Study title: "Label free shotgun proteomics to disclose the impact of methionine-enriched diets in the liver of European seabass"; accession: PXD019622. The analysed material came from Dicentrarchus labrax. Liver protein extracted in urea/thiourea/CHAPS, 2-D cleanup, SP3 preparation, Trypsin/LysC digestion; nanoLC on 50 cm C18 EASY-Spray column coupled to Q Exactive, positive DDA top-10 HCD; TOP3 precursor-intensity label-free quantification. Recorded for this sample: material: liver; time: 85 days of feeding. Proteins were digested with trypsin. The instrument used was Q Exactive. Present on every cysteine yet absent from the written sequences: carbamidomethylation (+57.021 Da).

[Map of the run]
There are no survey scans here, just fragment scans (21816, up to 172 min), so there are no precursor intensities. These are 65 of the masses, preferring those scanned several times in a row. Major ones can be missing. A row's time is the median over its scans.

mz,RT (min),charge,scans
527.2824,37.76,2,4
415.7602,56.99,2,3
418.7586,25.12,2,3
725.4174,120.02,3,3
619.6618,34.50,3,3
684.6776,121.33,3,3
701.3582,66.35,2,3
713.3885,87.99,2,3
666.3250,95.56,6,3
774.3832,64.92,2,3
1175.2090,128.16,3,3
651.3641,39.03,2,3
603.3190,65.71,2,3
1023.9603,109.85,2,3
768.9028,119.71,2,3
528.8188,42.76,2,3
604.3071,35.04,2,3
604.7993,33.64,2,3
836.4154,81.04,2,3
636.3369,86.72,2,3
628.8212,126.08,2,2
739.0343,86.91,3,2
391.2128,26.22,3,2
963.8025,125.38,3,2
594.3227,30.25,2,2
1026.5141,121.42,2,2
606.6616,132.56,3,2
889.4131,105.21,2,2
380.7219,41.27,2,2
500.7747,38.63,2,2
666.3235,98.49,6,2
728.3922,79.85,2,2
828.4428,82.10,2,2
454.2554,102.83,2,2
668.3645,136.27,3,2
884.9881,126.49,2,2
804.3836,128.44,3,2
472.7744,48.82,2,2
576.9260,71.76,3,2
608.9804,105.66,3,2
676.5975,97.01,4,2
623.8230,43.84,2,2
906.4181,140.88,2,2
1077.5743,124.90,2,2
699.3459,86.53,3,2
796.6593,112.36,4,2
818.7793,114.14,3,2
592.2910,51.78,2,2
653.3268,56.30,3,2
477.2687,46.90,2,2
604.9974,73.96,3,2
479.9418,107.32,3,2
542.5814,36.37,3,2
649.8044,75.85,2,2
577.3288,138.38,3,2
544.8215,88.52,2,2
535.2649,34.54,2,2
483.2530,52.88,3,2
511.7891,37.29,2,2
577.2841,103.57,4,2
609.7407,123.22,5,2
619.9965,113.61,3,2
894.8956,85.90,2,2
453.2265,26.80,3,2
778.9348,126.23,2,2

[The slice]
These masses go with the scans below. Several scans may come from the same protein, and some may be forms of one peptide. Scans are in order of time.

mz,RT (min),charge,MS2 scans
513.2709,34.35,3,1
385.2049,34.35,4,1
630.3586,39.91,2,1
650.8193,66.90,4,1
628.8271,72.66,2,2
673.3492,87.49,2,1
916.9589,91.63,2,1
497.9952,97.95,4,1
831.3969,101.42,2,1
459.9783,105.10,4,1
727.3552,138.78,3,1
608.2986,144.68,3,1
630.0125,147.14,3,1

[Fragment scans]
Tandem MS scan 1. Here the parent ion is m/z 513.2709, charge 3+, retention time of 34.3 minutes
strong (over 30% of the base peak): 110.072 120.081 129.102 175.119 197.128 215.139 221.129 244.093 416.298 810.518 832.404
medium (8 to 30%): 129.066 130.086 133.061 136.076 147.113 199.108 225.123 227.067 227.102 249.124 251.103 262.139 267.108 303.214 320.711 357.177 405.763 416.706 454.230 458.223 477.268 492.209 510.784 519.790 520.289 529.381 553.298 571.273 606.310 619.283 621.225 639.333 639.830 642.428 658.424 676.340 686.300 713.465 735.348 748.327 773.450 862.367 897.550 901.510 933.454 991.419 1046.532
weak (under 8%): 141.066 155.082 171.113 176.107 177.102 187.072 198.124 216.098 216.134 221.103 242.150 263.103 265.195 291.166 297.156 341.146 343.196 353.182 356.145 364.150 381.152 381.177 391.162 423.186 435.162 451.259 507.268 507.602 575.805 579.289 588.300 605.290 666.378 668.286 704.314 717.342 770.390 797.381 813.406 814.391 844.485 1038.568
Assigned peaks: y_1 +R at 175.119 | y_2 +K at 303.214 | y_3 +L at 416.298 | y_4 +L at 529.381 | y_4²⁺ at 265.195 | y_5 +E at 658.424 | y_6 +D at 773.450 | y_7 +A at 844.485 | y_8 +G at 901.510 | y_8²⁺ at 451.259 | y_9 +H at 1038.568 | y_9²⁺ at 519.790 | y_5-H2O²⁺ at 320.711 | y_9-H2O²⁺ at 510.784 | y_11-H2O²⁺ at 639.333 | y_11-NH3²⁺ at 639.830 | b_2-H2O at 225.123 | b_3-H2O at 353.182 | b_5-H2O at 619.283 | b_7-NH3 at 748.327 | b_8-H2O at 862.367 | b_9-H2O at 991.419 | a_2 at 215.139 | a_3 at 343.196 | p-H2O³⁺ at 507.268 | int. GAD at 244.093 | int. HGAD at 381.152 | imm(H) at 110.072 | p-H2O³⁺ iso1 at 507.602 | y_9²⁺ iso1 at 520.289
Proposed peptide: ELQEHGADELLKR - 99%

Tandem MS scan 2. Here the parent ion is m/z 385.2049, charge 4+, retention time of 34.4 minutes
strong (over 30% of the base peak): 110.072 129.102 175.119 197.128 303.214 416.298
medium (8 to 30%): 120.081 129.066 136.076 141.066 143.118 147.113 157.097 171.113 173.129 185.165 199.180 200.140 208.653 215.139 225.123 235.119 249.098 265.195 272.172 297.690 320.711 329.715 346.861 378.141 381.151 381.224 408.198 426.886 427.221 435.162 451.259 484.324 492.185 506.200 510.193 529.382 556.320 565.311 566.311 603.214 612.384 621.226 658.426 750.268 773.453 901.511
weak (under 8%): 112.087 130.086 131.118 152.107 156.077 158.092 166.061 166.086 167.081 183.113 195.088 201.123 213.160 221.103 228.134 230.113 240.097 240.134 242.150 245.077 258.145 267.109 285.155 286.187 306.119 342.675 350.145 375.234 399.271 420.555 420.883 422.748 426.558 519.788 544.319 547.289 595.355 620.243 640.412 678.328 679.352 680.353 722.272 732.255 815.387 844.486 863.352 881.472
The same neutral mass as scan 1, in a different charge state and at about the same time. Shared peaks include that scan's y_4, y_4²⁺, y_5, y_6, y_7, y_8, y_8²⁺ and y_9²⁺.
Assigned peaks: y_1 +R at 175.119 | y_2 +K at 303.214 | y_3 +L at 416.298 | y_3²⁺ at 208.653 | y_4 +L at 529.382 | y_4²⁺ at 265.195 | y_5 +E at 658.426 | y_5²⁺ at 329.715 | y_6 +D at 773.453 | y_7 +A at 844.486 | y_7²⁺ at 422.748 | y_8 +G at 901.511 | y_8²⁺ at 451.259 | y_9²⁺ +H at 519.788 | y_9³⁺ at 346.861 | y_1-NH3 at 158.092 | y_2-NH3 at 286.187 | y_3-NH3 at 399.271 | y_3-NH3²⁺ at 200.140 | y_5-H2O at 640.412 | y_5-H2O²⁺ at 320.711 | b_2-H2O at 225.123 | b_8-NH3 at 863.352 | a_2 at 215.139 | int. HGAD at 381.151 | imm(H) at 110.072 | imm(R-NH3) at 112.087
Proposed peptide: ELQEHGADELLKR - 99%

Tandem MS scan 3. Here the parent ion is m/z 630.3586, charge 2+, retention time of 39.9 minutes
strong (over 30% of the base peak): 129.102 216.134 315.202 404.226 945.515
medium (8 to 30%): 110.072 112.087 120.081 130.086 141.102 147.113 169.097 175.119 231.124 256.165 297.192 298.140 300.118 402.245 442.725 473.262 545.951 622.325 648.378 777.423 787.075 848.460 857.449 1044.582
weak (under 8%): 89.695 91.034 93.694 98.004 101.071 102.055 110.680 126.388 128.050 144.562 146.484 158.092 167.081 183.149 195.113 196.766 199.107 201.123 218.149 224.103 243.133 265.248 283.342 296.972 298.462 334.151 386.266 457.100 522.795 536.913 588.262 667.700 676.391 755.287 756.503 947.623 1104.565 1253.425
Assigned peaks: y_1 +R at 175.119 | y_3 +VQ at 402.245 | y_5 +FV at 648.378 | y_6 +E at 777.423 | y_7 +A at 848.460 | y_8 +P at 945.515 | y_8²⁺ at 473.262 | y_9 +V at 1044.582 | y_9²⁺ at 522.795 | b_2 +SK at 216.134 | b_3 +V at 315.202 | y_1-NH3 at 158.092 | b_2-NH3 at 199.107 | b_3-H2O at 297.192 | int. PA-CO at 141.102 | int. PA at 169.097 | int. PAE at 298.140 | imm(Q) at 101.071 | imm(E) at 102.055 | imm(R-NH3) at 112.087 | imm(F) at 120.081
Proposed peptide: SKVPAEFVVQR - 99%

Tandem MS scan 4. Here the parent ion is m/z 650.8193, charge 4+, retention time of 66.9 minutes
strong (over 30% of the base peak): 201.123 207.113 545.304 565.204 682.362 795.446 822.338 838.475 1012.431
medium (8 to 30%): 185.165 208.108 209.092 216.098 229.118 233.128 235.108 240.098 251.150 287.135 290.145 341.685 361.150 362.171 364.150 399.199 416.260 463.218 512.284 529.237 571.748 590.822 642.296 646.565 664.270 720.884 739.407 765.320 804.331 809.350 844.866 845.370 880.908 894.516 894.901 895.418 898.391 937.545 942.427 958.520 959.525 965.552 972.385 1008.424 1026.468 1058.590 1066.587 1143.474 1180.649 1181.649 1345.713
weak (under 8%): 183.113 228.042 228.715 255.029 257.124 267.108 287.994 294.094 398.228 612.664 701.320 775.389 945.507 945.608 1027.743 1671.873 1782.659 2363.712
Assigned peaks: y_3 +IQR at 416.260 | y_4 +E at 545.304 | y_5 +H at 682.362 | y_5²⁺ at 341.685 | y_6 +I at 795.446 | y_6²⁺ at 398.228 | y_7 +V at 894.516 | y_8 +A at 965.552 | y_10 +TN at 1180.649 | y_10²⁺ at 590.822 | y_12²⁺ +PY at 720.884 | b_2-H2O at 208.108 | b_2-NH3 at 209.092 | b_8-NH3 at 898.391 | b_9-NH3 at 1012.431 | b_10-NH3 at 1143.474 | b_10-H2O²⁺ at 571.748 | b_14-H2O²⁺ at 809.350 | b_15-H2O²⁺ at 844.866 | b_15-NH3²⁺ at 845.370 | b_16-NH3²⁺ at 894.901 | p-NH3⁴⁺ at 646.565 | int. TNA at 287.135 | int. PYT at 362.171 | y_10 iso1 at 1181.649
Proposed peptide: QPSTTDRENMPYTNAVIHEIQR - 90%

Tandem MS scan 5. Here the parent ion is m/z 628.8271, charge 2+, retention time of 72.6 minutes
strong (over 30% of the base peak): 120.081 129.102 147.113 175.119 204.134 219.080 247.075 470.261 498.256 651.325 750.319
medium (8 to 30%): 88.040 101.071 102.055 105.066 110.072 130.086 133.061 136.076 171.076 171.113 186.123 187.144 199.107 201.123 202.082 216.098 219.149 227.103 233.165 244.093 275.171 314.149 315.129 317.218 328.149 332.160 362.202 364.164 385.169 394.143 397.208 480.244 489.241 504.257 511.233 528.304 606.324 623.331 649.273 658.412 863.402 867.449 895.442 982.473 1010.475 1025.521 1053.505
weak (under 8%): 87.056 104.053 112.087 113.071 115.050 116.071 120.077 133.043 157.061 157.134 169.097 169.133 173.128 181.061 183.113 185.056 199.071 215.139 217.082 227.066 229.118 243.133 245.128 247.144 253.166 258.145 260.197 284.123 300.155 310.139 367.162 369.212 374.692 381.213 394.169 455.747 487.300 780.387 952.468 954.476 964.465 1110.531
Assigned peaks: y_1 +K at 147.113 | y_2 +G at 204.134 | y_3 +A at 275.171 | y_4 +S at 362.202 | y_6 +PF at 606.324 | b_4 at 504.257 | b_5 +F at 651.325 | b_6²⁺ +P at 374.692 | b_7 +F at 895.442 | b_8 +S at 982.473 | b_9 +A at 1053.505 | b_10 +G at 1110.531 | y_1-H2O at 129.102 | y_1-NH3 at 130.086 | y_2-H2O at 186.123 | y_3-NH3 at 258.145 | y_9-NH3 at 954.476 | b_8-H2O at 964.465 | a_5 at 623.331 | a_7 at 867.449 | a_9 at 1025.521 | int. SAG at 216.098 | int. PFS-H2O at 314.149 | int. PFS at 332.160 | imm(E) at 102.055 | imm(R-NH3) at 112.087 | imm(F) at 120.081
Proposed peptide: REAFFPFSAGK - 99%
Another precursor seems to contribute: DMFLTCAQDR (2+), giving y_1 at 175.119 | b_2 at 247.075 | b_3 at 394.143 | y_4 at 489.241 | y_5 at 649.273 | y_6 at 750.319 | y_7 at 863.402 | y_8 at 1010.475

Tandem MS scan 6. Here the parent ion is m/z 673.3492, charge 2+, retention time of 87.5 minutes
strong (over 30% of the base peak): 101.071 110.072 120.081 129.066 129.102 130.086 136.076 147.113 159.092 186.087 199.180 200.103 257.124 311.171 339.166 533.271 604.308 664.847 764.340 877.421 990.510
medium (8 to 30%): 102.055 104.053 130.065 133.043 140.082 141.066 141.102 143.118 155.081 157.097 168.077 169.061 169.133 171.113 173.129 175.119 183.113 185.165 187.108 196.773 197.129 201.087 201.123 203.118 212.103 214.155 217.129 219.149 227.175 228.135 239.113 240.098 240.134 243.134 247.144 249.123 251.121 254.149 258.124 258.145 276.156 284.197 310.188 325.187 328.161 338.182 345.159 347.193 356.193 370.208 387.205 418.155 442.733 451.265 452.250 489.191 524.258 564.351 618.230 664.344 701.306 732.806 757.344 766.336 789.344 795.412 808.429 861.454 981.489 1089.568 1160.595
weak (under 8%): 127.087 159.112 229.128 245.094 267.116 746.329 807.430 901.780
Assigned peaks: y_1 +K at 147.113 | y_2 +E at 276.156 | y_3 +A at 347.193 | y_4 +W at 533.271 | y_5 +A at 604.308 | y_6 +C at 764.340 | y_7 +I at 877.421 | y_8 +L at 990.510 | y_9 +V at 1089.568 | b_2 +QG at 186.087 | b_3 +A at 257.124 | b_4 +V at 356.193 | y_1-H2O at 129.102 | y_1-NH3 at 130.086 | y_2-H2O at 258.145 | y_6-H2O at 746.329 | b_2-H2O at 168.077 | b_2-NH3 at 169.061 | b_3-H2O at 239.113 | b_3-NH3 at 240.098 | b_4-H2O at 338.182 | b_4-NH3 at 339.166 | b_5-H2O at 451.265 | b_5-NH3 at 452.250 | b_6-H2O at 564.351 | b_8-H2O at 795.412 | b_9-H2O at 981.489 | a_1 at 101.071 | a_3 at 229.128 | p-H2O²⁺ at 664.344 | int. GA at 129.066 | int. AV-CO at 143.118 | int. AV at 171.113 | int. LI-CO at 199.180 | int. AE at 201.087 | int. LI at 227.175 | int. GAV at 228.135 | int. AW at 258.124 | int. AVL at 284.197 | int. ICA at 345.159 | int. LIC at 387.205 | int. CAW at 418.155 | int. CAWA at 489.191 | imm(E) at 102.055 | imm(C(cam)) at 133.043 | imm(W) at 159.092 | p-H2O²⁺ iso1 at 664.847
Proposed peptide: QGAVLICAWAEK - 99%

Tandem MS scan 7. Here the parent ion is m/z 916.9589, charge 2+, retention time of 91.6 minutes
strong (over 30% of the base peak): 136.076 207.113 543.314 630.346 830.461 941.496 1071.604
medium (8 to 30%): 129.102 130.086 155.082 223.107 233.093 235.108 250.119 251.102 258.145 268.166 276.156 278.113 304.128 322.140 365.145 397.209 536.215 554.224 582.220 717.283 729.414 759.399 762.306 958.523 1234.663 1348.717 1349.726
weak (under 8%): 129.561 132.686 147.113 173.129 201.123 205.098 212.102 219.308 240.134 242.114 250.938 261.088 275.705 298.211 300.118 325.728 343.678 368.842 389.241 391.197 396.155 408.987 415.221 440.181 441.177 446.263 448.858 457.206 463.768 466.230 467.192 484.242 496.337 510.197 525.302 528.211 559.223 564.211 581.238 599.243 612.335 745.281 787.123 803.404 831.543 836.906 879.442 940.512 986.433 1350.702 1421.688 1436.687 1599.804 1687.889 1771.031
Assigned peaks: y_1 +K at 147.113 | y_2 +E at 276.156 | y_3 +L at 389.241 | y_4 +G at 446.263 | y_5 +P at 543.314 | y_6 +S at 630.346 | y_7 +V at 729.414 | y_8 +T at 830.461 | y_9 +Q at 958.523 | y_10 +L at 1071.604 | y_11 +Y at 1234.663 | y_12 +N at 1348.717 | b_2 +YA at 235.108 | b_3 +S at 322.140 | b_5 +YN at 599.243 | b_6 +Y at 762.306 | y_1-H2O at 129.102 | y_1-NH3 at 130.086 | y_2-H2O at 258.145 | y_5-H2O at 525.302 | y_6-H2O at 612.335 | y_9-H2O at 940.512 | y_9-NH3 at 941.496 | b_3-H2O at 304.128 | b_4-H2O at 467.192 | b_5-H2O at 581.238 | b_5-NH3 at 582.220 | b_6-NH3 at 745.281 | b_8-NH3 at 986.433 | a_2 at 207.113 | int. PG at 155.082 | int. TV-CO at 173.129 | int. TV at 201.123 | int. SY-CO at 223.107 | int. SY-H2O at 233.093 | int. SPG at 242.114 | int. YN-CO at 250.119 | int. SY at 251.102 | int. PGL at 268.166 | int. YN at 278.113 | int. SYN at 365.145 | int. NYL at 391.197 | int. PGLE at 397.209 | int. YNY at 441.177 | int. SYNY at 528.211 | imm(Y) at 136.076 | y_12 iso1 at 1349.726
Proposed peptide: YASYNYLQTVSPGLEK - 99%

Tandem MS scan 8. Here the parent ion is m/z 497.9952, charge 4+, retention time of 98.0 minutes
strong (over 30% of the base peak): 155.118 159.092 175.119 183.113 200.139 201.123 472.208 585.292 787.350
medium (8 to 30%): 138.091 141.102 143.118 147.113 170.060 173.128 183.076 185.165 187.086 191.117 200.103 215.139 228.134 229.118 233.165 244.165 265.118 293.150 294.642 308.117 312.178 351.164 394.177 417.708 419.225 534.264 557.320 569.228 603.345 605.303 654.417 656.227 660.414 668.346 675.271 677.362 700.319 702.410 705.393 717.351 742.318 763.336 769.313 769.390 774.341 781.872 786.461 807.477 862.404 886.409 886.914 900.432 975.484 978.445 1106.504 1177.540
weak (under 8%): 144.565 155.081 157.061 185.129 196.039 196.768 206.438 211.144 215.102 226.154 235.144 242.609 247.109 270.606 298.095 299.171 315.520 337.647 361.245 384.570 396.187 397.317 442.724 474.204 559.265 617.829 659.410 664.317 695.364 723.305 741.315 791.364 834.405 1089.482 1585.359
Assigned peaks: y_1 +R at 175.119 | y_2 +H at 312.178 | y_3 +C at 472.208 | y_4 +I at 585.292 | y_4²⁺ at 293.150 | y_5 +D at 700.319 | y_6 +S at 787.350 | y_6²⁺ at 394.177 | y_7 +I at 900.432 | y_11²⁺ at 717.351 | y_12²⁺ +E at 781.872 | b_2 +NL at 228.134 | b_3 +A at 299.171 | a_2 at 200.139 | int. YRDV at 534.264
Proposed peptide: NLAQEYRDVISDICHR - 99%

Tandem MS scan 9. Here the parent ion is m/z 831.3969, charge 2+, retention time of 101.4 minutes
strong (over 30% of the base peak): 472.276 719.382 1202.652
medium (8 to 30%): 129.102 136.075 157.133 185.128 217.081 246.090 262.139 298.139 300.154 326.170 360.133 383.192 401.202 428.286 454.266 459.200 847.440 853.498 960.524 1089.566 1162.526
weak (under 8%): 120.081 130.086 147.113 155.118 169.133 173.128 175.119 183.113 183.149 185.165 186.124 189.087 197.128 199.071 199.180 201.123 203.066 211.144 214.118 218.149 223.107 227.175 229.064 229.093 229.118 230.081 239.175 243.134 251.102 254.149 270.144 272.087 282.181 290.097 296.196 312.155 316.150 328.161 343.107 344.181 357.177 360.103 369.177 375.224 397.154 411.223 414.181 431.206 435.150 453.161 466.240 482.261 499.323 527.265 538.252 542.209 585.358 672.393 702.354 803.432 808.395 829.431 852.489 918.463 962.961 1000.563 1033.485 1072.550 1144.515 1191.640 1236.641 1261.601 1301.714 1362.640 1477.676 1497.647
Assigned peaks: y_1 +K at 147.113 | y_2 +D at 262.139 | y_3 +L at 375.224 | y_4 +P at 472.276 | y_5 +I at 585.358 | y_6 +S at 672.393 | y_7 +M at 803.432 | y_8 +D at 918.463 | y_9 +D at 1033.485 | y_10 +E at 1162.526 | y_11 +V at 1261.601 | y_12 +T at 1362.640 | y_13 +D at 1477.676 | b_2 +AL at 185.128 | b_3 +D at 300.154 | b_4 +T at 401.202 | y_1-H2O at 129.102 | y_1-NH3 at 130.086 | y_4-H2O at 454.266 | y_10-H2O at 1144.515 | b_4-H2O at 383.192 | b_5-H2O at 482.261 | a_2 at 157.133 | int. DTV-H2O at 298.139 | int. DTV at 316.150 | int. PLD at 326.170 | int. EDD at 360.103
Proposed peptide: ALDTVEDDMSIPLDK - 99%

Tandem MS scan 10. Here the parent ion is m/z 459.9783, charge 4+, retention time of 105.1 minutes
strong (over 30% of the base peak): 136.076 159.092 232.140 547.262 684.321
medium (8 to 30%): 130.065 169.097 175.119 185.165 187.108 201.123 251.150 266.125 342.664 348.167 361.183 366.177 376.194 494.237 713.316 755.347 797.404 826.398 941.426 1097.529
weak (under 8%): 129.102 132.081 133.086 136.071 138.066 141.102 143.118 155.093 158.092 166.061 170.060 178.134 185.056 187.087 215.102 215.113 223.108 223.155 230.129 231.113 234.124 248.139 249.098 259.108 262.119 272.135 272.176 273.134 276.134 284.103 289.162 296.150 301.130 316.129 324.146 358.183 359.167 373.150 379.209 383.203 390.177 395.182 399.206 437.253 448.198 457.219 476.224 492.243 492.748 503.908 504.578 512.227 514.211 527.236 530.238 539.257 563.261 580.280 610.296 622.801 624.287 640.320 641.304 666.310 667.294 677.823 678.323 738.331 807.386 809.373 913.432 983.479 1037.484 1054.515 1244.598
Assigned peaks: y_1 +R at 175.119 | y_2 +G at 232.140 | y_3 +E at 361.183 | y_4 +W at 547.262 | y_5 +H at 684.321 | y_5²⁺ at 342.664 | y_6 +I at 797.404 | y_6²⁺ at 399.206 | y_7 +W at 983.479 | y_7²⁺ at 492.243 | y_8 +N at 1097.529 | y_9 +F at 1244.598 | y_9²⁺ at 622.801 | y_11³⁺ +HQ at 503.908 | b_2 +VD at 215.102 | y_1-NH3 at 158.092 | y_2-NH3 at 215.113 | y_4-NH3 at 530.238 | y_5-H2O at 666.310 | y_5-NH3 at 667.294 | y_10-H2O²⁺ at 677.823 | y_10-NH3²⁺ at 678.323 | a_2 at 187.108 | int. LH-CO at 223.155 | int. FN-CO at 234.124 | int. QF-CO at 248.139 | int. LH at 251.150 | int. FN at 262.119 | int. HQ at 266.125 | int. NW-CO at 273.134 | int. QF at 276.134 | int. HW-CO at 296.150 | int. NW at 301.130 | int. WE at 316.129 | int. HW at 324.146 | int. DLH at 366.177 | int. WEG at 373.150 | int. LHQ at 379.209 | int. QFN at 390.177 | int. FNW at 448.198 | int. DLHQ at 494.237 | int. HQFN at 527.236 | imm(W) at 159.092 | y_7²⁺ iso1 at 492.748
Proposed peptide: VDLHQFNWIHWEGR - 99%

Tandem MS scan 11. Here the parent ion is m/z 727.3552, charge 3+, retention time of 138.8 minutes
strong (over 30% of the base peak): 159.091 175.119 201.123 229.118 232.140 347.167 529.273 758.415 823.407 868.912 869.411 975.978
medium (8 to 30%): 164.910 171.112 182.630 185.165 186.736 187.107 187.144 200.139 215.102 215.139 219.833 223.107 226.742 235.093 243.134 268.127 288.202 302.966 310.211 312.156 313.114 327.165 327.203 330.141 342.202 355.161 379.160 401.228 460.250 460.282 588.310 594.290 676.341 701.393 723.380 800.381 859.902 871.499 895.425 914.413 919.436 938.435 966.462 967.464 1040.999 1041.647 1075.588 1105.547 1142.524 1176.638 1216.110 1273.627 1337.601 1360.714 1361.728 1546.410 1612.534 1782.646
Assigned peaks: no assignments
Proposed peptide: none found

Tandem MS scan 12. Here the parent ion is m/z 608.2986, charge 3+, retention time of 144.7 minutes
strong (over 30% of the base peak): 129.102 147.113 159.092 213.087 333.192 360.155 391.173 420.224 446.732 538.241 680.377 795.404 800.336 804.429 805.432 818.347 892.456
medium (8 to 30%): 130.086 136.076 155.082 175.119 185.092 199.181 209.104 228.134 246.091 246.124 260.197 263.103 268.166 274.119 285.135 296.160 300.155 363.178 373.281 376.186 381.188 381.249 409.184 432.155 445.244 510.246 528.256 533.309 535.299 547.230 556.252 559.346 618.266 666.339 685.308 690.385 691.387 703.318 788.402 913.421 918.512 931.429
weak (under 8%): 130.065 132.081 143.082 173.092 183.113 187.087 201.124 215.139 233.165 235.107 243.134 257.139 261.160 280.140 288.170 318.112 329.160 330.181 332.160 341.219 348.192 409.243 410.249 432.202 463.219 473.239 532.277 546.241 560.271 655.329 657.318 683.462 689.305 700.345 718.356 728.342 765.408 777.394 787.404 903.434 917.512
Assigned peaks: y_1 +K at 147.113 | y_2 +W at 333.192 | y_3 +S at 420.224 | y_4 +L at 533.309 | y_5 +F at 680.377 | y_6 +D at 795.404 | y_7 +P at 892.456 | y_7²⁺ at 446.732 | b_4 at 409.184 | b_5 +F at 556.252 | b_6 +F at 703.318 | b_7 +D at 818.347 | b_8 +L at 931.429 | y_1-H2O at 129.102 | y_1-NH3 at 130.086 | y_6-H2O at 777.394 | b_4-H2O at 391.173 | b_5-H2O at 538.241 | b_6-H2O at 685.308 | b_7-H2O at 800.336 | b_8-H2O at 913.421 | a_2 at 173.092 | a_4 at 381.188 | a_5 at 528.256 | a_8 at 903.434 | int. AA at 143.082 | int. LS-H2O at 183.113 | int. PD-CO at 185.092 | int. LS at 201.124 | int. AH at 209.104 | int. PD at 213.087 | int. FL-CO at 233.165 | int. FD-CO at 235.107 | int. SW-CO at 246.124 | int. HF-CO at 257.139 | int. FL at 261.160 | int. FD at 263.103 | int. SW at 274.119 | int. AAH at 280.140 | int. HF at 285.135 | int. FLS-H2O at 330.181 | int. FLS at 348.192 | int. PDF at 360.155 | int. FDL at 376.186 | int. HFF at 432.202 | int. DFLS at 463.219 | int. FDLP at 473.239 | int. HFFD at 547.230 | int. PDFLS at 560.271 | imm(W) at 159.092
Proposed peptide: EAAHFFDLPDFLSWK - 99%

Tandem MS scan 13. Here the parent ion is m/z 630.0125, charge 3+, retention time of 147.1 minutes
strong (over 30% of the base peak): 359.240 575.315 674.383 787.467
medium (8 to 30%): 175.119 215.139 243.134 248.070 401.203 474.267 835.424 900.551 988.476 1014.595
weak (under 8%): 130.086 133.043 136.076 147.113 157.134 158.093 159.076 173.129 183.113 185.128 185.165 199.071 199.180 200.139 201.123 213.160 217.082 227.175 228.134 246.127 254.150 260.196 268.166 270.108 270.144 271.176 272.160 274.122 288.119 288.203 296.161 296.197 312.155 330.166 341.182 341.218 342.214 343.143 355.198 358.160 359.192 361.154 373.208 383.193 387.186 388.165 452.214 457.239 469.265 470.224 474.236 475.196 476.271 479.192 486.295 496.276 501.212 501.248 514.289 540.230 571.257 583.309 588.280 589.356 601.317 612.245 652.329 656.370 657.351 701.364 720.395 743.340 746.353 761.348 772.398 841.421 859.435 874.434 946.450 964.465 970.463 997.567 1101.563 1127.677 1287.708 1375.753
Assigned peaks: y_1 +R at 175.119 | y_2 +L at 288.203 | y_3 +A at 359.240 | y_4 +D at 474.267 | y_5 +T at 575.315 | y_6 +V at 674.383 | y_7 +L at 787.467 | y_8 +L at 900.551 | y_9 +N at 1014.595 | y_10 +L at 1127.677 | y_11 +C at 1287.708 | b_2 +LE at 243.134 | b_3 +S at 330.166 | b_4 +A at 401.203 | b_5 +L at 514.289 | b_6 +S at 601.317 | b_7 +C at 761.348 | b_8 +L at 874.434 | b_9 +N at 988.476 | b_10 +L at 1101.563 | y_1-NH3 at 158.093 | y_2-NH3 at 271.176 | y_3-NH3 at 342.214 | y_4-NH3 at 457.239 | y_6-H2O at 656.370 | y_6-NH3 at 657.351 | y_9-NH3 at 997.567 | b_3-H2O at 312.155 | b_4-H2O at 383.193 | b_5-H2O at 496.276 | b_6-H2O at 583.309 | b_7-H2O at 743.340 | b_9-H2O at 970.463 | a_2 at 215.139 | a_4 at 373.208 | a_5 at 486.295 | int. AL-CO at 157.134 | int. SA at 159.076 | int. LS-CO at 173.129 | int. LS-H2O at 183.113 | int. AL at 185.128 | int. LV-CO at 185.165 | int. ES-H2O at 199.071 | int. LL-CO at 199.180 | int. LN-CO at 200.139 | int. LS at 201.123 | int. LV at 213.160 | int. ES at 217.082 | int. LL at 227.175 | int. LN at 228.134 | int. CL-CO at 246.127 | int. SC at 248.070 | int. SAL-H2O at 254.150 | int. ESA-H2O at 270.108 | int. SAL at 272.160 | int. CL at 274.122 | int. ESA at 288.119 | int. LNL at 341.218 | int. LSC-H2O at 343.143 | int. SALS at 359.192 | int. LSC at 361.154 | int. VTDA at 387.186 | int. CLN at 388.165 | int. LSCL at 474.236 | int. SCLN at 475.196 | int. CLNL at 501.248 | imm(C(cam)) at 133.043
Proposed peptide: LESALSCLNLLVTDALR - 99%

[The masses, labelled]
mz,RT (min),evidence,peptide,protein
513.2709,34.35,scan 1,ELQEHGADELLKR,arpc2
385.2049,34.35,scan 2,ELQEHGADELLKR,arpc2
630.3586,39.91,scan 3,SKVPAEFVVQR,mogs
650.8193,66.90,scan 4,QPSTTDRENMPYTNAVIHEIQR,Cytochrome P450 2J6 (A0A8C4HDW7)
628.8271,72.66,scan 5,REAFFPFSAGK,Cytochrome P450 2J6 (A0A8C4HDW7)
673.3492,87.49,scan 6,QGAVLICAWAEK,khk
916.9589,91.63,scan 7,YASYNYLQTVSPGLEK,mogs
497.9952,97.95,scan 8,NLAQEYRDVISDICHR,fdft1
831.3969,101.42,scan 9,ALDTVEDDMSIPLDK,fdft1
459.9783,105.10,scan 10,VDLHQFNWIHWEGR,khk
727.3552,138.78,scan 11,unknown,-
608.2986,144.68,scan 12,EAAHFFDLPDFLSWK,fggy
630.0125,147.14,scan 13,LESALSCLNLLVTDALR,fdft1

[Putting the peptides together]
- Scans 3 and 7: 2 peptides of Mannosyl-oligosaccharide glucosidase (mogs, A0A8C4EEN3). These scans cover residues 254-269 and 486-496 of its 845 residues.
- Scans 4 and 5: 2 peptides of Cytochrome P450 2J6 (A0A8C4HDW7). These scans cover residues 349-370 and 435-445 of its 501 residues.
- Scans 6 and 10: 2 peptides of Carbohydrate kinase PfkB domain-containing protein (khk, A0A8P4FYJ3). These scans cover residues 174-187 and 263-274 of its 350 residues.
- Scans 8, 9 and 13: 3 peptides of Squalene synthase (fdft1, A0A8C4F7X0). These scans cover residues 78-92, 134-149 and 252-268 of its 422 residues.